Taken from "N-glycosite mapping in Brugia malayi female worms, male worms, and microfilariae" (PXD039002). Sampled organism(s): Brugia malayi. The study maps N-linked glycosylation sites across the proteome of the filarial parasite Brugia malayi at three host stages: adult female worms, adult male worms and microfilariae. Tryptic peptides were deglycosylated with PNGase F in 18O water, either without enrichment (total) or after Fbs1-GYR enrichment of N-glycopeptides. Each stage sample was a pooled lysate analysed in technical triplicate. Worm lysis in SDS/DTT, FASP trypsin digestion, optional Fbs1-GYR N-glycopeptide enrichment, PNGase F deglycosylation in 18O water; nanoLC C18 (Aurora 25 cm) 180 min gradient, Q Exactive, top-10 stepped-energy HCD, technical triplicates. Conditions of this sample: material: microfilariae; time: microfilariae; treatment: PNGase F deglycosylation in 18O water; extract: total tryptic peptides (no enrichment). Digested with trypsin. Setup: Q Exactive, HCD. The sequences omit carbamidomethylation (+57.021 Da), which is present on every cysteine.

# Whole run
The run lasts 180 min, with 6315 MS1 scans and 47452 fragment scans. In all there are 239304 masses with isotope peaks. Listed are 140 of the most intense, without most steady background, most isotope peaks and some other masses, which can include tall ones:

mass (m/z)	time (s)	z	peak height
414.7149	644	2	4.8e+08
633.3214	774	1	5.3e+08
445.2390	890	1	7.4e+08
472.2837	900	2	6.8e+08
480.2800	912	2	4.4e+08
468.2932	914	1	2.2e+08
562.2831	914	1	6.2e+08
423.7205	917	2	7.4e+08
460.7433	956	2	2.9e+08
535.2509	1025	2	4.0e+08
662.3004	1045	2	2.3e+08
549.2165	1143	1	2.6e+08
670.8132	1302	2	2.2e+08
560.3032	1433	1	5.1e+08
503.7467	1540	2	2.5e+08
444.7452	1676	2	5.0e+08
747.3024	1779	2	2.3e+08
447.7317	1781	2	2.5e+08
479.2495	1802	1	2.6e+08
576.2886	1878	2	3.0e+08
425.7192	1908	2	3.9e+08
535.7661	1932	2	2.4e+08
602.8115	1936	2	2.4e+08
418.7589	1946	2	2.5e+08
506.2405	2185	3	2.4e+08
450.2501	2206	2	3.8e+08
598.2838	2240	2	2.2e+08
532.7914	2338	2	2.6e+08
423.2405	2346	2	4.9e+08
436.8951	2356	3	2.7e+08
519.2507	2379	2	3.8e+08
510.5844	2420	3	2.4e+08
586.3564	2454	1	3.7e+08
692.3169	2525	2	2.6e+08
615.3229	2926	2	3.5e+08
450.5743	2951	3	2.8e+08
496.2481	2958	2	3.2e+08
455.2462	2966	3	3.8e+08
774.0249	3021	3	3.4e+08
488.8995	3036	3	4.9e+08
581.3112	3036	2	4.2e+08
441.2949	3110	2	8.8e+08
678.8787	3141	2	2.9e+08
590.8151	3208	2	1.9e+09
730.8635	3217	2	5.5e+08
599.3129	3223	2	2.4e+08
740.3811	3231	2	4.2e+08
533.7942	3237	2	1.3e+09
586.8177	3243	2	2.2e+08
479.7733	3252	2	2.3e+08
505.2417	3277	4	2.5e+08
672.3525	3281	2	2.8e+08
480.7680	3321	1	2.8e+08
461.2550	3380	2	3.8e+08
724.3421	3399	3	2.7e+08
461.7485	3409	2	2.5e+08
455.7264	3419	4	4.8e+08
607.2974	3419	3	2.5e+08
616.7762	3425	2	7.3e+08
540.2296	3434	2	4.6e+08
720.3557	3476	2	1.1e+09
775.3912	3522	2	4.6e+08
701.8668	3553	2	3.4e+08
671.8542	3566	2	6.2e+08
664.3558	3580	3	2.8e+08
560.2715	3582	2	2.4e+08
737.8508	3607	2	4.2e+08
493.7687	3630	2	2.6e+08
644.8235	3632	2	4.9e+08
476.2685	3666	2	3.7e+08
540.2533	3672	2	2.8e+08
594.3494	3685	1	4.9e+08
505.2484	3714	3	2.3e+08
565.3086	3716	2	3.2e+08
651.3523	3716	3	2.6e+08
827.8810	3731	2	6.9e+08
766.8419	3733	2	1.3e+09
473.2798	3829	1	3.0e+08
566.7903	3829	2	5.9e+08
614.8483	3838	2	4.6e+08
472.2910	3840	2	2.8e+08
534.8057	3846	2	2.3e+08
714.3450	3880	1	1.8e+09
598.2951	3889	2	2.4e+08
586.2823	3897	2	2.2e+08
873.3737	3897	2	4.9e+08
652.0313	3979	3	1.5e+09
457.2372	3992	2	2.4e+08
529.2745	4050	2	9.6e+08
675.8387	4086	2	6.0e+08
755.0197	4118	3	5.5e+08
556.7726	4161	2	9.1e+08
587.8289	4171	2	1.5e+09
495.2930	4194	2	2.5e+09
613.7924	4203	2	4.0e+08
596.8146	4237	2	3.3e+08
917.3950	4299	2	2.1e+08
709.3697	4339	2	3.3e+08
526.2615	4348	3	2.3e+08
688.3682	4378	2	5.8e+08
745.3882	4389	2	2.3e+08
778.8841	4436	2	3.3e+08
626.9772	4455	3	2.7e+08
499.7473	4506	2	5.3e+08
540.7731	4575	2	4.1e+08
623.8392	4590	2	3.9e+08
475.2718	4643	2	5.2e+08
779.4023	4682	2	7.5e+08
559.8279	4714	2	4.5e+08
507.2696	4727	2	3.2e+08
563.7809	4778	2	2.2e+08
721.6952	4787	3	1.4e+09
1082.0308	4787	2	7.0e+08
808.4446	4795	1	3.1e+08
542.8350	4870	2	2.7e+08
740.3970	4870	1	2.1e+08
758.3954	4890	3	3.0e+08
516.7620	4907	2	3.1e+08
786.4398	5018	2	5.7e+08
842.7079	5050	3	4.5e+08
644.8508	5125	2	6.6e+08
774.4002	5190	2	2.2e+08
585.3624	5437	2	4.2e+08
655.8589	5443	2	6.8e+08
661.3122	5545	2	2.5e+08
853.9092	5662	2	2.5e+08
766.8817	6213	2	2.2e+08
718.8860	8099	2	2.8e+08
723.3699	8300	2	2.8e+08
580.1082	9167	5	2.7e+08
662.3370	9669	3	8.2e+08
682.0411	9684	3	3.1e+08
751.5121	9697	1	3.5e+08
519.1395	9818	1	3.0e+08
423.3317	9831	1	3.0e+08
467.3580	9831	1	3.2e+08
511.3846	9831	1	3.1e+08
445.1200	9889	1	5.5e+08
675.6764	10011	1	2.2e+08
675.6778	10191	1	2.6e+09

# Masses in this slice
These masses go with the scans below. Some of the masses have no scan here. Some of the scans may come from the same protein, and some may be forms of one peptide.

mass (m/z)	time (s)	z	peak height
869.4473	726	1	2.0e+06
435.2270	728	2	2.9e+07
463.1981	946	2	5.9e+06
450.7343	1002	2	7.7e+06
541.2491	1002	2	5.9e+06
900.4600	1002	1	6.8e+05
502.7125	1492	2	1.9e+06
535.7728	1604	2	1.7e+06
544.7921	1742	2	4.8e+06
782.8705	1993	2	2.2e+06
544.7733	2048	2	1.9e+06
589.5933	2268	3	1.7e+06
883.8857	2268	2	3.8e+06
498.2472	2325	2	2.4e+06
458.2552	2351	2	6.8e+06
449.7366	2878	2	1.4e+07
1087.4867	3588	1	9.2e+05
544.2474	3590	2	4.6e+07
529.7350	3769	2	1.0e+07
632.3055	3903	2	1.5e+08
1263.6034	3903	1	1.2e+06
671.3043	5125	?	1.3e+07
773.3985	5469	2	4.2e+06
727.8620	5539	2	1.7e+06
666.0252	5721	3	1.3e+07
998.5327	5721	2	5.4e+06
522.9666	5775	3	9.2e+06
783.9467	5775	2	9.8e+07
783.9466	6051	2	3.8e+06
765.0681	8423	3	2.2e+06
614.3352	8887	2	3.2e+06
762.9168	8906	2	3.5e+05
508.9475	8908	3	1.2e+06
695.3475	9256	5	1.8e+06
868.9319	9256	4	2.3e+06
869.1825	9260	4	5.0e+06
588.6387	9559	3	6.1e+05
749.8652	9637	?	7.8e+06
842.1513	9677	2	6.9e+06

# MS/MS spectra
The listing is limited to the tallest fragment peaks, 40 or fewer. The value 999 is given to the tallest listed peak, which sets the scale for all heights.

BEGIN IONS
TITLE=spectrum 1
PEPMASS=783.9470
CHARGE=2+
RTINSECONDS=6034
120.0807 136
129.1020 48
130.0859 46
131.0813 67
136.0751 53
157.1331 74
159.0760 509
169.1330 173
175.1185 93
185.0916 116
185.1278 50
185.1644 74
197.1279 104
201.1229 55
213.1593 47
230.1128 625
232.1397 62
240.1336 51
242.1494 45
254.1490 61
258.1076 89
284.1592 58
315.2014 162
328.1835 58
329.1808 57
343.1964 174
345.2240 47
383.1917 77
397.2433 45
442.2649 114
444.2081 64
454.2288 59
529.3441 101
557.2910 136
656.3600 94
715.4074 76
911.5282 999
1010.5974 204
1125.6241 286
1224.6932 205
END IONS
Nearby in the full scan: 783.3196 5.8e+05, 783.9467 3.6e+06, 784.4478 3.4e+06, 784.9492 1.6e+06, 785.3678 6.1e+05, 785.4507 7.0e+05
Best candidate: TGAIVDVPVGEALLGR (confidence 0.99)
Protein: ATP synthase subunit alpha (Bm13837, A0A0K0IZ73)
Peak identities:
| m/z | ion |
|---|---|
| 175.1185 | y1 +R |
| 232.1397 | y2 +G |
| 345.2240 | y3 +L |
| 529.3441 | y5 +AL |
| 715.4074 | y7 +GE |
| 911.5282 | y9 +PV |
| 1010.5974 | y10 +V |
| 1125.6241 | y11 +D |
| 1224.6932 | y12 +V |
| 159.0760 | b2 +TG |
| 230.1128 | b3 +A |
| 343.1964 | b4 +I |
| 442.2649 | b5 +V |
| 557.2910 | b6 +D |
| 656.3600 | b7 +V |
| 131.0813 | a2 |
| 315.2014 | a4 |
| 157.1331 | AI-CO internal |
| 169.1330 | VP-CO internal |
| 185.1278 | AI internal |
| 185.1644 | IV-CO internal |
| 197.1279 | VP internal |
| 213.1593 | IV internal |
| 242.1494 | GAI internal |
| 254.1490 | PVG internal |
| 258.1076 | GEA internal |
| 328.1835 | IVD internal |
| 383.1917 | PVGE internal |
| 454.2288 | PVGEA internal |

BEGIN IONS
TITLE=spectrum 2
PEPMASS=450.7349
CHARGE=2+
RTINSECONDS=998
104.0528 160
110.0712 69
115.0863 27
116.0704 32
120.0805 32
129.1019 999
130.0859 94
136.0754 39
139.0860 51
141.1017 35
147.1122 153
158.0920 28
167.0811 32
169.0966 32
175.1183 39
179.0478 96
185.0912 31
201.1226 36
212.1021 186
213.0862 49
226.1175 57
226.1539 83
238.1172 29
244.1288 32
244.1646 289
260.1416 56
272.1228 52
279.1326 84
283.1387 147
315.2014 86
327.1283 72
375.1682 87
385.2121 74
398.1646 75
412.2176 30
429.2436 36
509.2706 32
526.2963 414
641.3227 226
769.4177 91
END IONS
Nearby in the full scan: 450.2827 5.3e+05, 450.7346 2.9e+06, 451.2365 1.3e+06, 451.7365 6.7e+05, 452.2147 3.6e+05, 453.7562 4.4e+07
Best candidate: MKDPNAPK (confidence 0.99)
Protein: BMA-HMG-1.1 (bma-hmg-1.1, A0A0K0JWH8)
Peak identities:
| m/z | ion |
|---|---|
| 147.1122 | y1 +K |
| 244.1646 | y2 +P |
| 315.2014 | y3 +A |
| 429.2436 | y4 +N |
| 526.2963 | y5 +P |
| 641.3227 | y6 +D |
| 769.4177 | y7 +K |
| 385.2121 | y7^2 |
| 260.1416 | b2 +MK |
| 375.1682 | b3 +D |
| 129.1019 | y1-H2O |
| 130.0859 | y1-NH3 |
| 226.1539 | y2-H2O |
| 412.2176 | y4-NH3 |
| 509.2706 | y5-NH3 |
| 141.1017 | AP-CO internal |
| 169.0966 | AP internal |
| 185.0912 | DP-CO internal |
| 212.1021 | PN internal |
| 213.0862 | DP internal |
| 244.1288 | KD internal |
| 283.1387 | PNA internal |
| 327.1283 | DPN internal |
| 398.1646 | DPNA internal |
| 104.0528 | immonium M |

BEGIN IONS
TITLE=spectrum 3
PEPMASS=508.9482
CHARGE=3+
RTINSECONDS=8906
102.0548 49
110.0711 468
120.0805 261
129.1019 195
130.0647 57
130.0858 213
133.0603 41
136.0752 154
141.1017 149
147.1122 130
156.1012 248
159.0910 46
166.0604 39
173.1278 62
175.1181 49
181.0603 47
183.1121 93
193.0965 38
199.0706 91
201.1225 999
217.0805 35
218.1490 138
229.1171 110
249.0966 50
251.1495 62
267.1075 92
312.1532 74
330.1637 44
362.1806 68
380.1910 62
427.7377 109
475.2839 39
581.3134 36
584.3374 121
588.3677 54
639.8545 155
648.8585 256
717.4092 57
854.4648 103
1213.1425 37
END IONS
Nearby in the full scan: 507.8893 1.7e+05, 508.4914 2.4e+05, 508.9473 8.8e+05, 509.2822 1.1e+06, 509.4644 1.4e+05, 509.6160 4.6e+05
Best candidate: DIESLLHEISGIAK (confidence 0.99)
Protein: Suppressor of Ty 6 homolog (Bma-emb-5, A0A4E9F7P9)
Peak identities:
| m/z | ion |
|---|---|
| 147.1122 | y1 +K |
| 218.1490 | y2 +A |
| 475.2839 | y5 +SGI |
| 588.3677 | y6 +I |
| 717.4092 | y7 +E |
| 854.4648 | y8 +H |
| 427.7377 | y8^2 |
| 584.3374 | y11^2 +SLL |
| 648.8585 | y12^2 +E |
| 229.1171 | b2 +DI |
| 129.1019 | y1-H2O |
| 130.0858 | y1-NH3 |
| 639.8545 | y12-H2O^2 |
| 201.1225 | a2 |
| 330.1637 | a3 |
| 199.0706 | ES-H2O internal |
| 217.0805 | ES internal |
| 249.0966 | HE-H2O internal |
| 251.1495 | LH internal |
| 267.1075 | HE internal |
| 362.1806 | LHE-H2O internal |
| 380.1910 | LHE internal |
| 102.0548 | immonium E |
| 110.0711 | immonium H |

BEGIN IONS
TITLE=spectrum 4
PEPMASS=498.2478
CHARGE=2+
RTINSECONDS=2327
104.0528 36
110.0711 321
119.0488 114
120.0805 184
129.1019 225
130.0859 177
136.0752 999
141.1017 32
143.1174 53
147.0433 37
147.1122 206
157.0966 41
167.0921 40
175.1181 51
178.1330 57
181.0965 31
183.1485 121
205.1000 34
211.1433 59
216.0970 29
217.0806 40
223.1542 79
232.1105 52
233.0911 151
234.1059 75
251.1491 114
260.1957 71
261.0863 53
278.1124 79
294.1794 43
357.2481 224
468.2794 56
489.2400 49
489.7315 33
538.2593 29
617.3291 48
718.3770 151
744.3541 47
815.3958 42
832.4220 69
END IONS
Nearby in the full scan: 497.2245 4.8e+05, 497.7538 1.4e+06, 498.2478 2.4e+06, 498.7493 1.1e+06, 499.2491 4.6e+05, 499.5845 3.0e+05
Best candidate: YNTMEPLK (confidence 0.99)
Protein: Carbonic anhydrase (Bma-cah-3, A0A0I9N4W9)
Peak identities:
| m/z | ion |
|---|---|
| 147.1122 | y1 +K |
| 260.1957 | y2 +L |
| 357.2481 | y3 +P |
| 617.3291 | y5 +ME |
| 718.3770 | y6 +T |
| 832.4220 | y7 +N |
| 278.1124 | b2 +YN |
| 129.1019 | y1-H2O |
| 130.0859 | y1-NH3 |
| 468.2794 | y4-H2O |
| 815.3958 | y7-NH3 |
| 261.0863 | b2-NH3 |
| 489.2400 | parent-H2O^2 |
| 489.7315 | parent-NH3^2 |
| 183.1485 | PL-CO internal |
| 211.1433 | PL internal |
| 216.0970 | NT internal |
| 104.0528 | immonium M |
| 136.0752 | immonium Y |

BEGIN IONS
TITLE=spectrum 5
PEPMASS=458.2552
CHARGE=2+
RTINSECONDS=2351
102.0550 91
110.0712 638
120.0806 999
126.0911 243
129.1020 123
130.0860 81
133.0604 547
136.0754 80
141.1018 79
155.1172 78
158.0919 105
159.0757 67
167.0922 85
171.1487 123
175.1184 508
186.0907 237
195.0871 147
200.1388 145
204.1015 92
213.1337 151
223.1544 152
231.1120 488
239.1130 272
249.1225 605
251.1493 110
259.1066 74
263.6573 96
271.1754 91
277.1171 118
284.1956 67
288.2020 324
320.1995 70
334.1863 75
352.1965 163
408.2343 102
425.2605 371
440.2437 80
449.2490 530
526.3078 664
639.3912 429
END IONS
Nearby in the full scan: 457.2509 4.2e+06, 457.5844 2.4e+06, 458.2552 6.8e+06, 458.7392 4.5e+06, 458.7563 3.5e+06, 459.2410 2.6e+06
Best candidate: EFLTHIR (confidence 0.98)
Protein: ATP synthase subunit alpha (Bm13837, A0A0K0IZ73)
Peak identities:
| m/z | ion |
|---|---|
| 175.1184 | y1 +R |
| 288.2020 | y2 +I |
| 425.2605 | y3 +H |
| 526.3078 | y4 +T |
| 263.6573 | y4^2 |
| 639.3912 | y5 +L |
| 320.1995 | y5^2 |
| 277.1171 | b2 +EF |
| 158.0919 | y1-NH3 |
| 271.1754 | y2-NH3 |
| 408.2343 | y3-NH3 |
| 259.1066 | b2-H2O |
| 102.0550 | a1 |
| 249.1225 | a2 |
| 449.2490 | parent-H2O^2 |
| 223.1544 | HI-CO internal |
| 239.1130 | TH internal |
| 251.1493 | HI internal |
| 334.1863 | LTH-H2O internal |
| 352.1965 | LTH internal |
| 110.0712 | immonium H |
| 120.0806 | immonium F |

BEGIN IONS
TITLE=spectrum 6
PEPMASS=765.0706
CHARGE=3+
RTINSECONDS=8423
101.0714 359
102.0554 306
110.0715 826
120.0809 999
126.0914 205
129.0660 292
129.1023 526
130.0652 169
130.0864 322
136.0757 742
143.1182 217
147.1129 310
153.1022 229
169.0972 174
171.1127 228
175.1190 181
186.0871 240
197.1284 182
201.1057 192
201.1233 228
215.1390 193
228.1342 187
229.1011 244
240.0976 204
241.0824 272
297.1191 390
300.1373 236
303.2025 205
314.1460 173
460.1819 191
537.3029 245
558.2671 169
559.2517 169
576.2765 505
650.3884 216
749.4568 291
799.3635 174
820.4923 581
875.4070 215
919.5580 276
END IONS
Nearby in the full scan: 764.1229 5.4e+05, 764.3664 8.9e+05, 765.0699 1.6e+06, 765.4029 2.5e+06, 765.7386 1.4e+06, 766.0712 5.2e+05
Best candidate: QGQYVPMAIEEQVAVIYAGVK (confidence 0.99)
Protein: ATP synthase subunit alpha (Bm13837, A0A0K0IZ73)
Peak identities:
| m/z | ion |
|---|---|
| 147.1129 | y1 +K |
| 303.2025 | y3 +GV |
| 537.3029 | y5 +YA |
| 650.3884 | y6 +I |
| 749.4568 | y7 +V |
| 820.4923 | y8 +A |
| 919.5580 | y9 +V |
| 186.0871 | b2 +QG |
| 314.1460 | b3 +Q |
| 576.2765 | b5 +YV |
| 875.4070 | b8 +PMA |
| 129.1023 | y1-H2O |
| 130.0864 | y1-NH3 |
| 297.1191 | b3-NH3 |
| 460.1819 | b4-NH3 |
| 558.2671 | b5-H2O |
| 559.2517 | b5-NH3 |
| 101.0714 | a1 |
| 129.0660 | AG internal |
| 143.1182 | VA-CO internal |
| 171.1127 | VA internal |
| 197.1284 | VP internal |
| 201.1057 | PM-CO internal |
| 228.1342 | QV internal |
| 229.1011 | PM internal |
| 300.1373 | PMA internal |
| 102.0554 | immonium E |
| 136.0757 | immonium Y |

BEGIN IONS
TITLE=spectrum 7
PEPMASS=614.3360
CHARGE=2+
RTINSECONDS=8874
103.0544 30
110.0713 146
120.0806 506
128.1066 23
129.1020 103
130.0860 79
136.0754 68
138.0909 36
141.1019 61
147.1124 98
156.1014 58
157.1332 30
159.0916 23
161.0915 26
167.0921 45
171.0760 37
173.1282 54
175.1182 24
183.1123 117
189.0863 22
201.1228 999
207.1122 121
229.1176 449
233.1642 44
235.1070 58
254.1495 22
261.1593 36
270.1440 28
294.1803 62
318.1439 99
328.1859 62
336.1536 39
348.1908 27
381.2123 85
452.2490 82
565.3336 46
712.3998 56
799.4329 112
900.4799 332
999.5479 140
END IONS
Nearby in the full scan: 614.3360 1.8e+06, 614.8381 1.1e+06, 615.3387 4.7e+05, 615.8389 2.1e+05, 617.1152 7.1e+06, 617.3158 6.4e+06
Best candidate: DLVTSFIASFK (confidence 0.99)
Protein: ATP synthase subunit alpha (Bm13837, A0A0K0IZ73)
Peak identities:
| m/z | ion |
|---|---|
| 147.1124 | y1 +K |
| 294.1803 | y2 +F |
| 381.2123 | y3 +S |
| 452.2490 | y4 +A |
| 565.3336 | y5 +I |
| 712.3998 | y6 +F |
| 799.4329 | y7 +S |
| 900.4799 | y8 +T |
| 999.5479 | y9 +V |
| 229.1176 | b2 +DL |
| 328.1859 | b3 +V |
| 129.1020 | y1-H2O |
| 130.0860 | y1-NH3 |
| 348.1908 | y6-NH3^2 |
| 201.1228 | a2 |
| 161.0915 | TS-CO internal |
| 171.0760 | TS-H2O internal |
| 189.0863 | TS internal |
| 207.1122 | SF-CO internal |
| 233.1642 | FI-CO internal |
| 235.1070 | SF internal |
| 261.1593 | FI internal |
| 318.1439 | TSF-H2O internal |
| 336.1536 | TSF internal |
| 120.0806 | immonium F |

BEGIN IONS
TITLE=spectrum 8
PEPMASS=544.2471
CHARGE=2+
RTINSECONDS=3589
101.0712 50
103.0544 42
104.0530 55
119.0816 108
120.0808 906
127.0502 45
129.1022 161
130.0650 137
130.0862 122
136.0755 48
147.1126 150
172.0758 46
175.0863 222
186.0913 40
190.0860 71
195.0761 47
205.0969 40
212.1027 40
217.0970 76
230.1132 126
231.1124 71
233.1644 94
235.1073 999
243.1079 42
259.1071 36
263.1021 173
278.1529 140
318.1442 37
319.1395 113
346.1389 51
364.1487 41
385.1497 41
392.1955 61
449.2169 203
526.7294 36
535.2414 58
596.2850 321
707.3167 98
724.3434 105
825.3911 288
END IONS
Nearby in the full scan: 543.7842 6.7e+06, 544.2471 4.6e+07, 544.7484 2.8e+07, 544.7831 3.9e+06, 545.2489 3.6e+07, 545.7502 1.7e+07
Best candidate: DFTQFGNMK (confidence 0.99)
Protein: C2H2-type domain-containing protein (Bm17841, A0A4E9FQW8) (or a close relative)
Peak identities:
| m/z | ion |
|---|---|
| 147.1126 | y1 +K |
| 278.1529 | y2 +M |
| 392.1955 | y3 +N |
| 449.2169 | y4 +G |
| 596.2850 | y5 +F |
| 724.3434 | y6 +Q |
| 825.3911 | y7 +T |
| 263.1021 | b2 +DF |
| 364.1487 | b3 +T |
| 129.1022 | y1-H2O |
| 130.0862 | y1-NH3 |
| 707.3167 | y6-NH3 |
| 346.1389 | b3-H2O |
| 235.1073 | a2 |
| 535.2414 | parent-H2O^2 |
| 205.0969 | FG internal |
| 212.1027 | TQ-H2O internal |
| 230.1132 | TQ internal |
| 319.1395 | FGN internal |
| 101.0712 | immonium Q |
| 104.0530 | immonium M |
| 120.0808 | immonium F |

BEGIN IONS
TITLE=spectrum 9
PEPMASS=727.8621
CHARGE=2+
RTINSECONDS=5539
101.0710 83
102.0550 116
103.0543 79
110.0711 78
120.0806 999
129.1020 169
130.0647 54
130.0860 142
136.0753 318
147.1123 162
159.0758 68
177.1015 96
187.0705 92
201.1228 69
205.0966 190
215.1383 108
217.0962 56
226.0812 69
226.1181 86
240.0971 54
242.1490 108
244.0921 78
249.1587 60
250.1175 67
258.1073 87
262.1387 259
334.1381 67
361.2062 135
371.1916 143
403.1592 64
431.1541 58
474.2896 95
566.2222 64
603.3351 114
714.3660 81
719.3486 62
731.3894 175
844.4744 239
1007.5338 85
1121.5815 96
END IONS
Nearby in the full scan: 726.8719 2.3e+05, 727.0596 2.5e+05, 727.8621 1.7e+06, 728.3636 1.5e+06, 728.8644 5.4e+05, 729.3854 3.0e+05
Best candidate: FGENYIQELVDK (confidence 0.99)
Protein: Pyridoxal phosphate homeostasis protein (Bm14019, A0A0H5SR63)
Peak identities:
| m/z | ion |
|---|---|
| 147.1123 | y1 +K |
| 262.1387 | y2 +D |
| 361.2062 | y3 +V |
| 474.2896 | y4 +L |
| 603.3351 | y5 +E |
| 731.3894 | y6 +Q |
| 844.4744 | y7 +I |
| 1007.5338 | y8 +Y |
| 1121.5815 | y9 +N |
| 205.0966 | b2 +FG |
| 334.1381 | b3 +E |
| 129.1020 | y1-H2O |
| 130.0860 | y1-NH3 |
| 714.3660 | y6-NH3 |
| 431.1541 | b4-NH3 |
| 177.1015 | a2 |
| 719.3486 | parent-NH3^2 |
| 159.0758 | GE-CO internal |
| 187.0705 | GE internal |
| 226.0812 | EN-H2O internal |
| 240.0971 | QE-H2O internal |
| 242.1490 | IQ internal |
| 244.0921 | EN internal |
| 258.1073 | QE internal |
| 371.1916 | IQE internal |
| 101.0710 | immonium Q |
| 102.0550 | immonium E |
| 120.0806 | immonium F |
| 136.0753 | immonium Y |

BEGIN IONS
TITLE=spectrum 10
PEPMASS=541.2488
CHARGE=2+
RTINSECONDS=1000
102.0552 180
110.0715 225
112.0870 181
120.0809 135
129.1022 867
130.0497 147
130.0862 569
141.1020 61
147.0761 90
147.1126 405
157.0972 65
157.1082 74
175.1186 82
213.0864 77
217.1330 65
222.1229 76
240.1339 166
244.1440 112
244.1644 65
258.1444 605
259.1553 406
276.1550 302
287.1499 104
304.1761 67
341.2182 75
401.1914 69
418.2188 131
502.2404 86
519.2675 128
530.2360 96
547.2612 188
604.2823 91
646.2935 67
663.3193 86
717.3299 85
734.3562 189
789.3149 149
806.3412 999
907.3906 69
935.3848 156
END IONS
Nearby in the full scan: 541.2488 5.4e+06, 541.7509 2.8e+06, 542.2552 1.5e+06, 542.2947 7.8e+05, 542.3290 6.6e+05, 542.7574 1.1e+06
Best candidate: RFNEGSDEK (confidence 0.99)
Protein: ATP synthase subunit alpha (Bm13837, A0A0K0IZ73)
Peak identities:
| m/z | ion |
|---|---|
| 147.1126 | y1 +K |
| 276.1550 | y2 +E |
| 304.1761 | b2 +RF |
| 418.2188 | b3 +N |
| 547.2612 | b4 +E |
| 604.2823 | b5 +G |
| 806.3412 | b7 +SD |
| 935.3848 | b8 +E |
| 129.1022 | y1-H2O |
| 130.0862 | y1-NH3 |
| 258.1444 | y2-H2O |
| 287.1499 | b2-NH3 |
| 401.1914 | b3-NH3 |
| 530.2360 | b4-NH3 |
| 789.3149 | b7-NH3 |
| 519.2675 | a4 |
| 907.3906 | a8 |
| 102.0552 | immonium E |
| 112.0870 | immonium R-NH3 |
| 120.0809 | immonium F |

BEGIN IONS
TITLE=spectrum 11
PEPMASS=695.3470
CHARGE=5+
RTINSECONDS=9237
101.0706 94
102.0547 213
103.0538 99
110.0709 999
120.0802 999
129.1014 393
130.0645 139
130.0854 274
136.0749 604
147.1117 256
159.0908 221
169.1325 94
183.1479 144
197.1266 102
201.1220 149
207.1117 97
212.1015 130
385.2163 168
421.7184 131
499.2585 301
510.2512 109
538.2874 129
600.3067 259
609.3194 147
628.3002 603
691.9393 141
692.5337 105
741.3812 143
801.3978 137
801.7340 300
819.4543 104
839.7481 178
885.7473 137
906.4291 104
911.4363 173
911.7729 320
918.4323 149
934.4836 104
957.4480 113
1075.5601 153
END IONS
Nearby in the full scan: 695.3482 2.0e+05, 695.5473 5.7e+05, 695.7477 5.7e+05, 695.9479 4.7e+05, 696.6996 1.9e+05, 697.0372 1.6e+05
Best candidate: RVENELTDNPFRPEESLFHEVDPIVEAYK (confidence 0.90)
Protein: Uncharacterized protein (Bm1629, A0A4E9FIH2)
Peak identities:
| m/z | ion |
|---|---|
| 147.1117 | y1 +K |
| 510.2512 | y4 +EAY |
| 609.3194 | y5 +V |
| 819.4543 | y7 +PI |
| 934.4836 | y8 +D |
| 801.3978 | y20^3 |
| 911.4363 | y23^3 +TDN |
| 385.2163 | b3 +RVE |
| 499.2585 | b4 +N |
| 628.3002 | b5 +E |
| 741.3812 | b6 +L |
| 421.7184 | b7^2 +T |
| 957.4480 | b8 +D |
| 129.1014 | y1-H2O |
| 130.0854 | y1-NH3 |
| 120.0802 | b2-NH3^2 |
| 600.3067 | a5 |
| 691.9393 | parent-NH3^5 |
| 201.1220 | SL internal |
| 212.1015 | NP internal |
| 102.0547 | immonium E |
| 110.0709 | immonium H |
| 136.0749 | immonium Y |
| 801.7340 | y20^3 M+1 |
| 911.7729 | y23^3 M+1 |

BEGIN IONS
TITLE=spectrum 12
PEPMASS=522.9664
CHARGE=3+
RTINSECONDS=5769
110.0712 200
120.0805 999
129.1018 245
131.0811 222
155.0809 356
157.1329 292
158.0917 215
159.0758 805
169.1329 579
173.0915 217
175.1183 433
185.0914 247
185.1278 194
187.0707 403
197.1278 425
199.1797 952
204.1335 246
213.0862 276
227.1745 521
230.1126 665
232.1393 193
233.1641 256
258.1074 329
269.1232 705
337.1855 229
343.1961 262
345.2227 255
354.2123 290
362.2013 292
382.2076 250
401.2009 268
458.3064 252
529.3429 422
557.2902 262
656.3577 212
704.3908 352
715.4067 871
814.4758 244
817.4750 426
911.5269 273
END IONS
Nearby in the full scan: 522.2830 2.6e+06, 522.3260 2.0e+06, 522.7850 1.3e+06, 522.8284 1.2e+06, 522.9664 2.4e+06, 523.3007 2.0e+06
Same neutral mass as scan 1, in a different charge state, but 4 min earlier. Shared peaks include that scan's b6, b7, y1, y2, y3, y5, y7 and y9.
Best candidate: TGAIVDVPVGEALLGR (confidence 0.99)
Protein: ATP synthase subunit alpha (Bm13837, A0A0K0IZ73)
Peak identities:
| m/z | ion |
|---|---|
| 175.1183 | y1 +R |
| 232.1393 | y2 +G |
| 345.2227 | y3 +L |
| 458.3064 | y4 +L |
| 529.3429 | y5 +A |
| 715.4067 | y7 +GE |
| 814.4758 | y8 +V |
| 911.5269 | y9 +P |
| 159.0758 | b2 +TG |
| 230.1126 | b3 +A |
| 343.1961 | b4 +I |
| 557.2902 | b6 +VD |
| 656.3577 | b7 +V |
| 158.0917 | y1-NH3 |
| 131.0811 | a2 |
| 258.1074 | GEA internal |

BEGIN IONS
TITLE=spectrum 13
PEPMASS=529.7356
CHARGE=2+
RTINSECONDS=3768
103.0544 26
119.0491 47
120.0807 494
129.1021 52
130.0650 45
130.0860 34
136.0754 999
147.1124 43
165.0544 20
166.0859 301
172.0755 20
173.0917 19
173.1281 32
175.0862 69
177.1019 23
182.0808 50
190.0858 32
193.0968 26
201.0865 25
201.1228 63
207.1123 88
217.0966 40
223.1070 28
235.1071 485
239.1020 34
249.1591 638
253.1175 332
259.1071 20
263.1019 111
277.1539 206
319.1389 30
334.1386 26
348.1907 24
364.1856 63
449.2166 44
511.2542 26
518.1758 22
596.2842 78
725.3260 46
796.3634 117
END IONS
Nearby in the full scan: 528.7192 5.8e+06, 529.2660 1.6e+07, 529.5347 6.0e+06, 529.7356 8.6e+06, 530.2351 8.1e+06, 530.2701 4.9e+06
Best candidate: DFAEFGNMK (confidence 0.99)
Protein: C2H2-type domain-containing protein (Bm17841, A0A4E9FQW8)
Peak identities:
| m/z | ion |
|---|---|
| 147.1124 | y1 +K |
| 449.2166 | y4 +GNM |
| 596.2842 | y5 +F |
| 725.3260 | y6 +E |
| 796.3634 | y7 +A |
| 263.1019 | b2 +DF |
| 334.1386 | b3 +A |
| 129.1021 | y1-H2O |
| 130.0860 | y1-NH3 |
| 235.1071 | a2 |
| 319.1389 | FGN internal |
| 120.0807 | immonium F |

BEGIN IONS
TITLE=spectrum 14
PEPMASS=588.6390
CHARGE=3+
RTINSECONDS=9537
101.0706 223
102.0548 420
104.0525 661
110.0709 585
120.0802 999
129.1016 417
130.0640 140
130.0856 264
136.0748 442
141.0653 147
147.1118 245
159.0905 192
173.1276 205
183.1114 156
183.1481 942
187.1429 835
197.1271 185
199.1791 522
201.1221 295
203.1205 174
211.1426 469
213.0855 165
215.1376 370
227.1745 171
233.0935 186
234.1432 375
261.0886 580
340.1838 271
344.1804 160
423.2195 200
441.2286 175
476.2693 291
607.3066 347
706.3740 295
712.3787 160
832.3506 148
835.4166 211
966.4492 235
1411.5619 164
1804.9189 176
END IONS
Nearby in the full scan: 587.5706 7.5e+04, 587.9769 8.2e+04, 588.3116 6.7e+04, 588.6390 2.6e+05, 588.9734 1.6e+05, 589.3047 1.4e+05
Best candidate: LLPIETMMEVMELSK (confidence 0.99)
Protein: C2H2-type domain-containing protein (Bm17841, A0A4E9FQW8)
Peak identities:
| m/z | ion |
|---|---|
| 147.1118 | y1 +K |
| 234.1432 | y2 +S |
| 476.2693 | y4 +EL |
| 607.3066 | y5 +M |
| 706.3740 | y6 +V |
| 835.4166 | y7 +E |
| 966.4492 | y8 +M |
| 227.1745 | b2 +LL |
| 129.1016 | y1-H2O |
| 130.0856 | y1-NH3 |
| 199.1791 | a2 |
| 340.1838 | PIE internal |
| 344.1804 | IET internal |
| 441.2286 | PIET internal |
| 102.0548 | immonium E |
| 104.0525 | immonium M |

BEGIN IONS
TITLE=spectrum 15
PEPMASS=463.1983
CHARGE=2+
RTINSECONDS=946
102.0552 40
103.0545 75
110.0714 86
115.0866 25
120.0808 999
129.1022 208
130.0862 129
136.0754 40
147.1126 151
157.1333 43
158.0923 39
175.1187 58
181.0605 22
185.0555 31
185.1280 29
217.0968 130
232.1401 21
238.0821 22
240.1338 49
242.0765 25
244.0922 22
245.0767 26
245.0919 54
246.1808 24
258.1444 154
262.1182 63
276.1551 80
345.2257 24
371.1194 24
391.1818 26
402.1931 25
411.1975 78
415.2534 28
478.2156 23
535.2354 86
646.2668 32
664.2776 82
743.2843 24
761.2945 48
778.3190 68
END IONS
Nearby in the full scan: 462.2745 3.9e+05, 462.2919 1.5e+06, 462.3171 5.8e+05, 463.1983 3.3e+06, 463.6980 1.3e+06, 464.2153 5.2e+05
Compared with scan 10, the neutral mass is about 156.10 Da lighter. The peaks in common include scan 10's y1 and y2. Moved by the same mass: that scan's b3 to 262.1182 (b2 here).
Best candidate: FNEGSDEK (confidence 0.99)
Protein: ATP synthase subunit alpha (Bm13837, A0A0K0IZ73)
Peak identities:
| m/z | ion |
|---|---|
| 147.1126 | y1 +K |
| 276.1551 | y2 +E |
| 391.1818 | y3 +D |
| 478.2156 | y4 +S |
| 535.2354 | y5 +G |
| 664.2776 | y6 +E |
| 778.3190 | y7 +N |
| 262.1182 | b2 +FN |
| 129.1022 | y1-H2O |
| 130.0862 | y1-NH3 |
| 258.1444 | y2-H2O |
| 646.2668 | y6-H2O |
| 761.2945 | y7-NH3 |
| 245.0919 | b2-NH3 |
| 244.0922 | NE internal |
| 245.0767 | DE internal |
| 102.0552 | immonium E |
| 120.0808 | immonium F |

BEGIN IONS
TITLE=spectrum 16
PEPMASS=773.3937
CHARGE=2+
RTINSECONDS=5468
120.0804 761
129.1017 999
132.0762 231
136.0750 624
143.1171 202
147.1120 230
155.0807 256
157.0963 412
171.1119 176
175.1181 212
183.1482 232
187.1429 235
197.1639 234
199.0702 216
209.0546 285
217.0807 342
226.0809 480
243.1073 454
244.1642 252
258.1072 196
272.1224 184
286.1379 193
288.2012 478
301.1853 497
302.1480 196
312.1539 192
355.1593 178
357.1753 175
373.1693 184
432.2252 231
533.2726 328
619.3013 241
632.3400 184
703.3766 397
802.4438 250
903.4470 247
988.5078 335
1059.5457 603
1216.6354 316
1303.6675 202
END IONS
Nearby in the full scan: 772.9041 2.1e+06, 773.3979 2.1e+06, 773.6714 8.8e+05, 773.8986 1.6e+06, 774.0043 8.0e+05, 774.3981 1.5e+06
Best candidate: NQSPINLDLCLMK (confidence 0.90)
Protein: Carbonic anhydrase (Bma-cah-3, A0A0I9N4W9)
Peak identities:
| m/z | ion |
|---|---|
| 147.1120 | y1 +K |
| 1216.6354 | y10 |
| 1303.6675 | y11 +S |
| 243.1073 | b2 +NQ |
| 129.1017 | y1-H2O |
| 988.5078 | y8-H2O |
| 226.0809 | b2-NH3 |
| 302.1480 | a3 |

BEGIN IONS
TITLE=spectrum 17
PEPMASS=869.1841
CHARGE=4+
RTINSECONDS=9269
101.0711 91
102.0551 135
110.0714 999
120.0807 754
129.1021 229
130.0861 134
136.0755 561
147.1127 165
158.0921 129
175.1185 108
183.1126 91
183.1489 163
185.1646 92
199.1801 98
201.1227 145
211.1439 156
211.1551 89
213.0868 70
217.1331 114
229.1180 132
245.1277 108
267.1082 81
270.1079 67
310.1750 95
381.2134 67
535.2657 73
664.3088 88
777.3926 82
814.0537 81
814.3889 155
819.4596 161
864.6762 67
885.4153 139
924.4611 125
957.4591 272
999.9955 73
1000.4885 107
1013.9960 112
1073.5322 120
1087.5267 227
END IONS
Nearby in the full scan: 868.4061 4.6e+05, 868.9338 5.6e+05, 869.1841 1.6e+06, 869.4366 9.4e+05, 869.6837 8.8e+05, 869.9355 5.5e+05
Best candidate: RVENELTDNPFRPEESLFHEVDPIVEAYK isolated at M+1 (confidence 0.90)
Protein: Uncharacterized protein (Bm1629, A0A4E9FIH2)
Peak identities:
| m/z | ion |
|---|---|
| 147.1127 | y1 +K |
| 310.1750 | y2 +Y |
| 381.2134 | y3 +A |
| 819.4596 | y7 |
| 957.4591 | b8 |
| 1013.9960 | b17^2 |
| 1087.5267 | b18^2 +F |
| 814.0537 | b20^3 +HE |
| 885.4153 | b22^3 +VD |
| 129.1021 | y1-H2O |
| 130.0861 | y1-NH3 |
| 120.0807 | b2-NH3^2 |
| 864.6762 | parent-NH3^4 |
| 183.1126 | SL-H2O internal |
| 183.1489 | PI-CO internal |
| 201.1227 | SL internal |
| 211.1439 | PI internal |
| 213.0868 | DP internal |
| 217.1331 | PF-CO internal |
| 229.1180 | VE internal |
| 245.1277 | PF internal |
| 267.1082 | HE internal |
| 102.0551 | immonium E |
| 110.0714 | immonium H |
| 136.0755 | immonium Y |
| 814.3889 | b20^3 M+1 |

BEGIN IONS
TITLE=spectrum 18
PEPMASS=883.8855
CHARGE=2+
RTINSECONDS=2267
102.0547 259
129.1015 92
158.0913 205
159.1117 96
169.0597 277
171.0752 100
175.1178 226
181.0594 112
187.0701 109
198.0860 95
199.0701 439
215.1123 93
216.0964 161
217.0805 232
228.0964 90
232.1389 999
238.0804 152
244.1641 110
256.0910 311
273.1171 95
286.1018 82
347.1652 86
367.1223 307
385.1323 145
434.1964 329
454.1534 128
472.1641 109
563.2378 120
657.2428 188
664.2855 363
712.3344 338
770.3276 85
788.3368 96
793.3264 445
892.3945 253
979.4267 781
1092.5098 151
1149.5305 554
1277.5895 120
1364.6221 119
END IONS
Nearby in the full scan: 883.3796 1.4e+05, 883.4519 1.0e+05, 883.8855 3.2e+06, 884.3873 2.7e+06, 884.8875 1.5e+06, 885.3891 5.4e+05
Best candidate: EGSESQGLSVETESDGR (confidence 0.99)
Protein: C2H2-type domain-containing protein (Bm17841, A0A4E9FQW8)
Peak identities:
| m/z | ion |
|---|---|
| 175.1178 | y1 +R |
| 232.1389 | y2 +G |
| 347.1652 | y3 +D |
| 434.1964 | y4 +S |
| 563.2378 | y5 +E |
| 664.2855 | y6 +T |
| 793.3264 | y7 +E |
| 892.3945 | y8 +V |
| 979.4267 | y9 +S |
| 1092.5098 | y10 +L |
| 1149.5305 | y11 +G |
| 1277.5895 | y12 +Q |
| 1364.6221 | y13 +S |
| 187.0701 | b2 +EG |
| 788.3368 | b8 |
| 158.0913 | y1-NH3 |
| 215.1123 | y2-NH3 |
| 169.0597 | b2-H2O |
| 256.0910 | b3-H2O |
| 385.1323 | b4-H2O |
| 472.1641 | b5-H2O |
| 657.2428 | b7-H2O |
| 770.3276 | b8-H2O |
| 102.0547 | a1 |
| 198.0860 | SQ-H2O internal |
| 199.0701 | SE-H2O internal |
| 216.0964 | SQ internal |
| 217.0805 | SE internal |
| 273.1171 | SQG internal |

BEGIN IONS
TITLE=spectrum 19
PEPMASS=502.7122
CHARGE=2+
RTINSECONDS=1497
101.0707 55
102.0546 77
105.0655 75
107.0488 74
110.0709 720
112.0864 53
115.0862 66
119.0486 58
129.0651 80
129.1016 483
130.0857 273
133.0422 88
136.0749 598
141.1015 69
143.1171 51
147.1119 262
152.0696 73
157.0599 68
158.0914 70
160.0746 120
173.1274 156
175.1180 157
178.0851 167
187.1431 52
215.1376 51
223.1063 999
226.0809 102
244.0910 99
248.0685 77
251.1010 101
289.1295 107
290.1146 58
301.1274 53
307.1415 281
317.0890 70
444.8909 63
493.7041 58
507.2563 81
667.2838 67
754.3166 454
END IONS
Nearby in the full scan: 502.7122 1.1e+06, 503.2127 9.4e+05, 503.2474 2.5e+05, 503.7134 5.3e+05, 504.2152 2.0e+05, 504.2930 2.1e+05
Best candidate: SYSCSICK (confidence 0.99)
Protein: C2H2-type domain-containing protein (Bm17841, A0A4E9FQW8)
Peak identities:
| m/z | ion |
|---|---|
| 147.1119 | y1 +K |
| 307.1415 | y2 +C |
| 507.2563 | y4 +SI |
| 667.2838 | y5 +C |
| 754.3166 | y6 +S |
| 251.1010 | b2 +SY |
| 129.1016 | y1-H2O |
| 130.0857 | y1-NH3 |
| 289.1295 | y2-H2O |
| 290.1146 | y2-NH3 |
| 223.1063 | a2 |
| 493.7041 | parent-H2O^2 |
| 248.0685 | SC internal |
| 133.0422 | immonium C(cam) |
| 136.0749 | immonium Y |

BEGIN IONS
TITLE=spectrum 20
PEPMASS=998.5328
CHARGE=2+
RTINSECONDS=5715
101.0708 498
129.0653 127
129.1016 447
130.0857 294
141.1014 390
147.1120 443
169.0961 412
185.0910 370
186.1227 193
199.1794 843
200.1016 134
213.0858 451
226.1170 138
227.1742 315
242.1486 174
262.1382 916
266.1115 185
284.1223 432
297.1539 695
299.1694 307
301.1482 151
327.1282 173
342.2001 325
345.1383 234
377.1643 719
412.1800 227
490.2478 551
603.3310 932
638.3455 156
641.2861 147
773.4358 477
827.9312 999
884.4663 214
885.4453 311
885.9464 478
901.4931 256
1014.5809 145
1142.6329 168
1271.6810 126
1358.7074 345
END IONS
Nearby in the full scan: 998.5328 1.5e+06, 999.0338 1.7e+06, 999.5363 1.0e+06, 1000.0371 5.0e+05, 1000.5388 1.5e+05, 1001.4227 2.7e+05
Best candidate: IIDPAQSEQIQGILLDDK (confidence 0.99)
Protein: Carbonic anhydrase (Bma-cah-3, A0A0I9N4W9)
Peak identities:
| m/z | ion |
|---|---|
| 147.1120 | y1 +K |
| 262.1382 | y2 +D |
| 377.1643 | y3 +D |
| 490.2478 | y4 +L |
| 603.3310 | y5 +L |
| 773.4358 | y7 +GI |
| 901.4931 | y8 +Q |
| 1014.5809 | y9 +I |
| 1142.6329 | y10 +Q |
| 1271.6810 | y11 +E |
| 1358.7074 | y12 +S |
| 827.9312 | y15^2 +PAQ |
| 885.4453 | y16^2 +D |
| 227.1742 | b2 +II |
| 342.2001 | b3 +D |
| 638.3455 | b6 +PAQ |
| 129.1016 | y1-H2O |
| 130.0857 | y1-NH3 |
| 884.4663 | y8-NH3 |
| 199.1794 | a2 |
| 141.1014 | PA-CO internal |
| 169.0961 | PA internal |
| 185.0910 | DP-CO internal |
| 200.1016 | AQ internal |
| 213.0858 | DP internal |
| 242.1486 | QI internal |
| 284.1223 | DPA internal |
| 297.1539 | PAQ internal |
| 299.1694 | IQG internal |
| 327.1282 | QSE-H2O internal |
| 345.1383 | QSE internal |
| 412.1800 | DPAQ internal |
| 641.2861 | PAQSEQ internal |
| 101.0708 | immonium Q |
| 885.9464 | y16^2 M+1 |

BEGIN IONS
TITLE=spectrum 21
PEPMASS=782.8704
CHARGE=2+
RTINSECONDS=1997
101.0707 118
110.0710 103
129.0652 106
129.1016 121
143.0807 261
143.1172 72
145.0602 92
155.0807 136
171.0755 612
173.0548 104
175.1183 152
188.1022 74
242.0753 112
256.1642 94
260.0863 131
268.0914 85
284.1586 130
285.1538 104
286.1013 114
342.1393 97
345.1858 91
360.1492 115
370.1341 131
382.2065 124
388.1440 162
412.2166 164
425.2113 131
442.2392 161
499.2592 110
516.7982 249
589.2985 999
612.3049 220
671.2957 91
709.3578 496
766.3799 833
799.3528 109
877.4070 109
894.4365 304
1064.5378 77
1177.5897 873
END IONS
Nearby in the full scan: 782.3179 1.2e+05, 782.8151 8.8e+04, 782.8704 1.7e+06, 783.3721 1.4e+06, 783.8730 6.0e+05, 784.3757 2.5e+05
Best candidate: GSDGAP(+15.99)GLQGPP(+15.99)GPP(+15.99)GR (confidence 0.75)
Protein: Nematode cuticle collagen N-terminal domain-containing protein (Bma-qua-1, A0A4E9F8Y6), if the peptide is right
Peak identities:
| m/z | ion |
|---|---|
| 175.1183 | y1 +R |
| 345.1858 | y3 +P(+15.99)G |
| 442.2392 | y4 +P |
| 499.2592 | y5 +G |
| 612.3049 | y6 +P(+15.99) |
| 709.3578 | y7 +P |
| 766.3799 | y8 +G |
| 894.4365 | y9 +Q |
| 1064.5378 | y11 +GL |
| 1177.5897 | y12 +P(+15.99) |
| 589.2985 | y12^2 |
| 145.0602 | b2 +GS |
| 260.0863 | b3 +D |
| 388.1440 | b5 +GA |
| 671.2957 | b8 +P(+15.99)GL |
| 799.3528 | b9 +Q |
| 425.2113 | y4-NH3 |
| 877.4070 | y9-NH3 |
| 242.0753 | b3-H2O |
| 370.1341 | b5-H2O |
| 360.1492 | a5 |
| 129.0652 | GA internal |
| 143.0807 | P(+15.99)G-CO internal |
| 155.0807 | GP internal |
| 171.0755 | P(+15.99)G internal |
| 173.0548 | DG internal |
| 284.1586 | P(+15.99)GL internal |
| 412.2166 | P(+15.99)GLQ internal |
| 101.0707 | immonium Q |

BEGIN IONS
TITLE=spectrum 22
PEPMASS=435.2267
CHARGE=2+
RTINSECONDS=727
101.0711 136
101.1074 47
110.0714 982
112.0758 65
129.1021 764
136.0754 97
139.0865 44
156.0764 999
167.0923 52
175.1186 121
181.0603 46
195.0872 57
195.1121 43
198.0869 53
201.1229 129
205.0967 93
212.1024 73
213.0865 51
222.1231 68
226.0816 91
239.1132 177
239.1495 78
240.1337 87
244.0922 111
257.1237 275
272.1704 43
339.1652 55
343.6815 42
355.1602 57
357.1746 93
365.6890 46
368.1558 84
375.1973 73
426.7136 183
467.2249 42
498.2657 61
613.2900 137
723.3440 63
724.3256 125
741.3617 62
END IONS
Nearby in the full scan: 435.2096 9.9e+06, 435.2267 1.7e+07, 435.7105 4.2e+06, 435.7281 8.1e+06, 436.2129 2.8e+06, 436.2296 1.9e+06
Best candidate: KQDLQTH (confidence 0.99)
Protein: C2H2-type domain-containing protein (Bm17841, A0A4E9FQW8)
Peak identities:
| m/z | ion |
|---|---|
| 156.0764 | y1 +H |
| 257.1237 | y2 +T |
| 498.2657 | y4 +LQ |
| 613.2900 | y5 +D |
| 239.1132 | y2-H2O |
| 368.1558 | y3-NH3 |
| 723.3440 | y6-H2O |
| 724.3256 | y6-NH3 |
| 239.1495 | b2-H2O |
| 240.1337 | b2-NH3 |
| 355.1602 | b3-NH3 |
| 101.1074 | a1 |
| 426.7136 | parent-NH3^2 |
| 244.0922 | QD internal |
| 357.1746 | QDL internal |
| 101.0711 | immonium Q |
| 110.0714 | immonium H |

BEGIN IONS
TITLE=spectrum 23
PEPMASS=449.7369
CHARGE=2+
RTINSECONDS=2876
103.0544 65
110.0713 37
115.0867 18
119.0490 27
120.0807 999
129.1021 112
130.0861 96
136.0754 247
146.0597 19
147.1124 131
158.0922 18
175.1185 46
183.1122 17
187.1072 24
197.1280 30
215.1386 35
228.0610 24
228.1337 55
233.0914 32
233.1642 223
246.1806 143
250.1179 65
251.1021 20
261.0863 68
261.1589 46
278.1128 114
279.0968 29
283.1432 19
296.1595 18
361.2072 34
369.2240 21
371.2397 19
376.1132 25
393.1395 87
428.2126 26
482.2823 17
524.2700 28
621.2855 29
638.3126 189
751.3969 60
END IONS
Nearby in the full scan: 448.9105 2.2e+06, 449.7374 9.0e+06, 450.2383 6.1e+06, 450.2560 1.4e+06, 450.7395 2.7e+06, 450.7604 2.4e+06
Best candidate: FLNYDVK (confidence 0.99)
Protein: Carbonic anhydrase (Bma-cah-3, A0A0I9N4W9)
Peak identities:
| m/z | ion |
|---|---|
| 147.1124 | y1 +K |
| 246.1806 | y2 +V |
| 361.2072 | y3 +D |
| 524.2700 | y4 +Y |
| 638.3126 | y5 +N |
| 751.3969 | y6 +L |
| 261.1589 | b2 +FL |
| 129.1021 | y1-H2O |
| 130.0861 | y1-NH3 |
| 621.2855 | y5-NH3 |
| 233.1642 | a2 |
| 228.1337 | LN internal |
| 250.1179 | NY-CO internal |
| 251.1021 | YD-CO internal |
| 278.1128 | NY internal |
| 279.0968 | YD internal |
| 393.1395 | NYD internal |
| 120.0807 | immonium F |
| 136.0754 | immonium Y |

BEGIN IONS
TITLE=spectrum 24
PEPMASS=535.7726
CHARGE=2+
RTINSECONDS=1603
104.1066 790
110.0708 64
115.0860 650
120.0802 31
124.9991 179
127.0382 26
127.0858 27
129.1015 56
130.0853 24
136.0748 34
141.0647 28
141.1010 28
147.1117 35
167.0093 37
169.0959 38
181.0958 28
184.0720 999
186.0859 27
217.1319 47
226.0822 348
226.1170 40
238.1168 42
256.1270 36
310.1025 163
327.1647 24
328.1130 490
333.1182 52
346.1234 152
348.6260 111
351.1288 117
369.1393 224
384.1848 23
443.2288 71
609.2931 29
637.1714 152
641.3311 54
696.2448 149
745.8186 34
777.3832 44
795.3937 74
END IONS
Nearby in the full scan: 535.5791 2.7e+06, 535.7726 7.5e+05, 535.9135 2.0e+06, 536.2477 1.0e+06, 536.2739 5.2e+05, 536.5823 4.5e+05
Best candidate: ANPFGAASHAK (confidence 0.30)
Protein: Small ribosomal subunit protein uS12 (bma-rps-23.2, A0A1P6CHY7), if the peptide is right
Peak identities:
| m/z | ion |
|---|---|
| 147.1117 | y1 +K |
| 641.3311 | y7 |
| 443.2288 | y9^2 +PF |
| 186.0859 | b2 +AN |
| 129.1015 | y1-H2O |
| 130.0853 | y1-NH3 |
| 110.0708 | immonium H |
| 120.0802 | immonium F |

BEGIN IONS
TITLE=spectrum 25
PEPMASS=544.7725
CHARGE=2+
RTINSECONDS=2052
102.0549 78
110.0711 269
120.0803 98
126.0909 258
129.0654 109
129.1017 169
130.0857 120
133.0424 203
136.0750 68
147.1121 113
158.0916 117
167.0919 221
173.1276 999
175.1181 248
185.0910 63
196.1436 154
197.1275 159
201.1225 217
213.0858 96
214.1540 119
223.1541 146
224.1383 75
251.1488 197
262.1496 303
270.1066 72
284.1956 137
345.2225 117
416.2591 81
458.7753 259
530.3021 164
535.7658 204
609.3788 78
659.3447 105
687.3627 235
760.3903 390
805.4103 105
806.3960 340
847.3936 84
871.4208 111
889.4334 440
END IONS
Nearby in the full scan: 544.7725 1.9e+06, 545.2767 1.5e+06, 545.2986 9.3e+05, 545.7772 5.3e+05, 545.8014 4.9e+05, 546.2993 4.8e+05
Best candidate: no peptide assigned

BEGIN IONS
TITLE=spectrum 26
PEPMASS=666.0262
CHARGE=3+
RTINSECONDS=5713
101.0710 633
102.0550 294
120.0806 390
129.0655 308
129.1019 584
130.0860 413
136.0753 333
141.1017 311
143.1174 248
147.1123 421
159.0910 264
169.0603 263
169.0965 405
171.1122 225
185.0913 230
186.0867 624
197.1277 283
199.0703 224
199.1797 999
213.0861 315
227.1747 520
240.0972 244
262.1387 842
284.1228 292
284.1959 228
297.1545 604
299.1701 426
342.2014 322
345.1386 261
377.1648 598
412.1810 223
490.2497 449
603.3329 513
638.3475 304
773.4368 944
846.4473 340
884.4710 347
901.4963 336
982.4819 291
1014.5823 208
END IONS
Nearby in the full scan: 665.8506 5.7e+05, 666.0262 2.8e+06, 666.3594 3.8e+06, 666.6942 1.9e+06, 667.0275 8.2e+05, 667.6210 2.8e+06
The same neutral mass as scan 20, at another charge and at about the same time. Shared peaks include scan 20's y1, y2, y3, y4, y5, y7, y8 and y9.
Best candidate: IIDPAQSEQIQGILLDDK (confidence 0.99)
Protein: Carbonic anhydrase (Bma-cah-3, A0A0I9N4W9)
Peak identities:
| m/z | ion |
|---|---|
| 147.1123 | y1 +K |
| 262.1387 | y2 +D |
| 377.1648 | y3 +D |
| 490.2497 | y4 +L |
| 603.3329 | y5 +L |
| 773.4368 | y7 +GI |
| 901.4963 | y8 +Q |
| 1014.5823 | y9 +I |
| 227.1747 | b2 +II |
| 342.2014 | b3 +D |
| 638.3475 | b6 +PAQ |
| 982.4819 | b9 +SEQ |
| 129.1019 | y1-H2O |
| 130.0860 | y1-NH3 |
| 884.4710 | y8-NH3 |
| 199.1797 | a2 |
| 141.1017 | PA-CO internal |
| 143.1174 | GI-CO internal |
| 169.0965 | PA internal |
| 171.1122 | GI internal |
| 185.0913 | DP-CO internal |
| 186.0867 | QG internal |
| 213.0861 | DP internal |
| 284.1228 | DPA internal |
| 284.1959 | GIL internal |
| 297.1545 | PAQ internal |
| 299.1701 | IQG internal |
| 345.1386 | QSE internal |
| 412.1810 | DPAQ internal |
| 101.0710 | immonium Q |
| 102.0550 | immonium E |

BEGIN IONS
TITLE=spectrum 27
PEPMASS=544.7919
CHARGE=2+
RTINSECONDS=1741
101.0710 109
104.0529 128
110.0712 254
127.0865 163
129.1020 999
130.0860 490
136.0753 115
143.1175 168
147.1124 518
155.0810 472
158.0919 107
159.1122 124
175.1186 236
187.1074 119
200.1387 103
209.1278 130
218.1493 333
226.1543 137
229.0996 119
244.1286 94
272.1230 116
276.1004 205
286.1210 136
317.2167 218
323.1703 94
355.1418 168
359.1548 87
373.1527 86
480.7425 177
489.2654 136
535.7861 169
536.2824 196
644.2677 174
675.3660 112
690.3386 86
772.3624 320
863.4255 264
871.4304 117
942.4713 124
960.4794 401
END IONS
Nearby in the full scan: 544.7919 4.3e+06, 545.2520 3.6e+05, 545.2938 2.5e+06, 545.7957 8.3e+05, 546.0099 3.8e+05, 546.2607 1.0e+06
Best candidate: KPGMSVGDVAK (confidence 0.99)
Protein: BMA-HMG-1.1 (bma-hmg-1.1, A0A0K0JWH8)
Peak identities:
| m/z | ion |
|---|---|
| 147.1124 | y1 +K |
| 218.1493 | y2 +A |
| 317.2167 | y3 +V |
| 489.2654 | y5 +GD |
| 675.3660 | y7 +SV |
| 863.4255 | y9 +GM |
| 960.4794 | y10 +P |
| 480.7425 | y10^2 |
| 226.1543 | b2 +KP |
| 772.3624 | b8 |
| 871.4304 | b9 +V |
| 942.4713 | b10 +A |
| 129.1020 | y1-H2O |
| 130.0860 | y1-NH3 |
| 200.1387 | y2-H2O |
| 209.1278 | b2-NH3 |
| 535.7861 | parent-H2O^2 |
| 536.2824 | parent-NH3^2 |
| 127.0865 | PG-CO internal |
| 155.0810 | PG internal |
| 159.1122 | SV-CO internal |
| 187.1074 | SV internal |
| 244.1286 | SVG internal |
| 272.1230 | VGD internal |
| 276.1004 | GMS internal |
| 286.1210 | PGM internal |
| 359.1548 | SVGD internal |
| 373.1527 | PGMS internal |
| 104.0529 | immonium M |

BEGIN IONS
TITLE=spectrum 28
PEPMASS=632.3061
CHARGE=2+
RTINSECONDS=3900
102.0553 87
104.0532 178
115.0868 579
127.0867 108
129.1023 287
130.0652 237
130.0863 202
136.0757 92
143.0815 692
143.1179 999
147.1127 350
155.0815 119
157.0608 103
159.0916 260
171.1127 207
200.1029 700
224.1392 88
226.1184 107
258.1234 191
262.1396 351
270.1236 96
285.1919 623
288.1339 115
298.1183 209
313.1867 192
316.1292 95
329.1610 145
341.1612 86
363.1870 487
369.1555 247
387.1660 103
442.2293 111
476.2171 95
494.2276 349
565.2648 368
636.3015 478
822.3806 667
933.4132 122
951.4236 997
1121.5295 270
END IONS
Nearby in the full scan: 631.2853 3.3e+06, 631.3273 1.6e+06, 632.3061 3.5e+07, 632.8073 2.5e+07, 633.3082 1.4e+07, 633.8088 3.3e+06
Best candidate: AAGIEWAAMTDK (confidence 0.99)
Protein: BMA-HMG-1.1 (bma-hmg-1.1, A0A0K0JWH8)
Peak identities:
| m/z | ion |
|---|---|
| 147.1127 | y1 +K |
| 262.1396 | y2 +D |
| 363.1870 | y3 +T |
| 494.2276 | y4 +M |
| 565.2648 | y5 +A |
| 636.3015 | y6 +A |
| 822.3806 | y7 +W |
| 951.4236 | y8 +E |
| 476.2171 | y8^2 |
| 1121.5295 | y10 +GI |
| 143.0815 | b2 +AA |
| 200.1029 | b3 +G |
| 313.1867 | b4 +I |
| 442.2293 | b5 +E |
| 129.1023 | y1-H2O |
| 130.0863 | y1-NH3 |
| 933.4132 | y8-H2O |
| 115.0868 | a2 |
| 285.1919 | a4 |
| 143.1179 | GI-CO internal |
| 171.1127 | GI internal |
| 258.1234 | WA internal |
| 288.1339 | EW-CO internal |
| 298.1183 | EW-H2O internal |
| 316.1292 | EW internal |
| 329.1610 | WAA internal |
| 369.1555 | EWA-H2O internal |
| 387.1660 | EWA internal |
| 102.0553 | immonium E |
| 104.0532 | immonium M |
| 159.0916 | immonium W |

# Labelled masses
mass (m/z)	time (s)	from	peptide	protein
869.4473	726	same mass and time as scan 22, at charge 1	KQDLQTH	C2H2-type domain-containing protein (A0A4E9FQW8)
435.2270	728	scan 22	KQDLQTH	C2H2-type domain-containing protein (A0A4E9FQW8)
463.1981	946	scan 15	FNEGSDEK	ATP synthase subunit alpha (A0A0K0IZ73)
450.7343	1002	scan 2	MKDPNAPK	bma-hmg-1.1
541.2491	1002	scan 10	RFNEGSDEK	ATP synthase subunit alpha (A0A0K0IZ73)
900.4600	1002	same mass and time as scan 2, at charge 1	MKDPNAPK	bma-hmg-1.1
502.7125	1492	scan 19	SYSCSICK	C2H2-type domain-containing protein (A0A4E9FQW8)
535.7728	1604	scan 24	ANPFGAASHAK (only a guess)	bma-rps-23.2, if the peptide is right
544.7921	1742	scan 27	KPGMSVGDVAK	bma-hmg-1.1
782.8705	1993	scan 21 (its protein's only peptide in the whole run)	GSDGAP(+15.99)GLQGPP(+15.99)GPP(+15.99)GR (uncertain)	Bma-qua-1, if the peptide is right (rests on one peptide)
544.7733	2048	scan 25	unknown	-
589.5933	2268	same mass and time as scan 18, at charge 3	EGSESQGLSVETESDGR	C2H2-type domain-containing protein (A0A4E9FQW8)
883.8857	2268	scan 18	EGSESQGLSVETESDGR	C2H2-type domain-containing protein (A0A4E9FQW8)
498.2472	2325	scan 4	YNTMEPLK	Bma-cah-3
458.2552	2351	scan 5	EFLTHIR	ATP synthase subunit alpha (A0A0K0IZ73)
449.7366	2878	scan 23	FLNYDVK	Bma-cah-3
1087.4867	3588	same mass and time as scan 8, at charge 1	DFTQFGNMK	C2H2-type domain-containing protein (A0A4E9FQW8) (or a close relative)
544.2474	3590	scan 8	DFTQFGNMK	C2H2-type domain-containing protein (A0A4E9FQW8) (or a close relative)
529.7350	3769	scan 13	DFAEFGNMK	C2H2-type domain-containing protein (A0A4E9FQW8)
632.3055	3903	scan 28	AAGIEWAAMTDK	bma-hmg-1.1
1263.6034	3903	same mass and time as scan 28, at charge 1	AAGIEWAAMTDK	bma-hmg-1.1
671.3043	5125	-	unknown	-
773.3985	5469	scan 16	NQSPINLDLCLMK	Bma-cah-3
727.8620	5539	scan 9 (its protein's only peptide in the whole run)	FGENYIQELVDK	Pyridoxal phosphate homeostasis protein (A0A0H5SR63) (rests on one peptide)
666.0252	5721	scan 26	IIDPAQSEQIQGILLDDK	Bma-cah-3
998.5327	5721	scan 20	IIDPAQSEQIQGILLDDK	Bma-cah-3
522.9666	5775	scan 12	TGAIVDVPVGEALLGR	ATP synthase subunit alpha (A0A0K0IZ73)
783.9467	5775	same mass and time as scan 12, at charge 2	TGAIVDVPVGEALLGR	ATP synthase subunit alpha (A0A0K0IZ73)
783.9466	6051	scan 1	TGAIVDVPVGEALLGR	ATP synthase subunit alpha (A0A0K0IZ73)
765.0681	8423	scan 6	QGQYVPMAIEEQVAVIYAGVK	ATP synthase subunit alpha (A0A0K0IZ73)
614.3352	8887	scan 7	DLVTSFIASFK	ATP synthase subunit alpha (A0A0K0IZ73)
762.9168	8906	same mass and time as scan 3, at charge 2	DIESLLHEISGIAK	Bma-emb-5
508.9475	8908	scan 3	DIESLLHEISGIAK	Bma-emb-5
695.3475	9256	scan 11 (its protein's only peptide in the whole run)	RVENELTDNPFRPEESLFHEVDPIVEAYK	Uncharacterized protein (A0A4E9FIH2) (rests on one peptide)
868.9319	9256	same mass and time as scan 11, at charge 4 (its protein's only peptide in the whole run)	RVENELTDNPFRPEESLFHEVDPIVEAYK	Uncharacterized protein (A0A4E9FIH2) (rests on one peptide)
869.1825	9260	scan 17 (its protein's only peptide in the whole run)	RVENELTDNPFRPEESLFHEVDPIVEAYK isolated at M+1	Uncharacterized protein (A0A4E9FIH2) (rests on one peptide)
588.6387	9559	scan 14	LLPIETMMEVMELSK	C2H2-type domain-containing protein (A0A4E9FQW8)
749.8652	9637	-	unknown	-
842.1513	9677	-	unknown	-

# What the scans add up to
- Scans 1, 5, 6, 7, 10, 12 and 15: 6 peptides of ATP synthase subunit alpha (Bm13837, A0A0K0IZ73). These scans cover residues 117-132, 214-222, 456-476, 493-499 and 525-535 of its 536 residues.
- Scans 2, 27 and 28: 3 peptides of BMA-HMG-1.1 (bma-hmg-1.1, A0A0K0JWH8). These scans cover residues 17-24 and 43-65 of its 90 residues.
- Scans 4, 16, 20, 23 and 26: 4 peptides of Carbonic anhydrase (Bma-cah-3, A0A0I9N4W9). These scans cover residues 26-53 and 156-173 of its 248 residues.
- Scans 8, 13, 14, 18, 19 and 22: 6 peptides of C2H2-type domain-containing protein (Bm17841, A0A4E9FQW8). These scans cover residues 165-181, 188-202, 245-253, 277-283, 520-528 and 567-574 of its 662 residues. 1 of the peptides could also come from a close relative.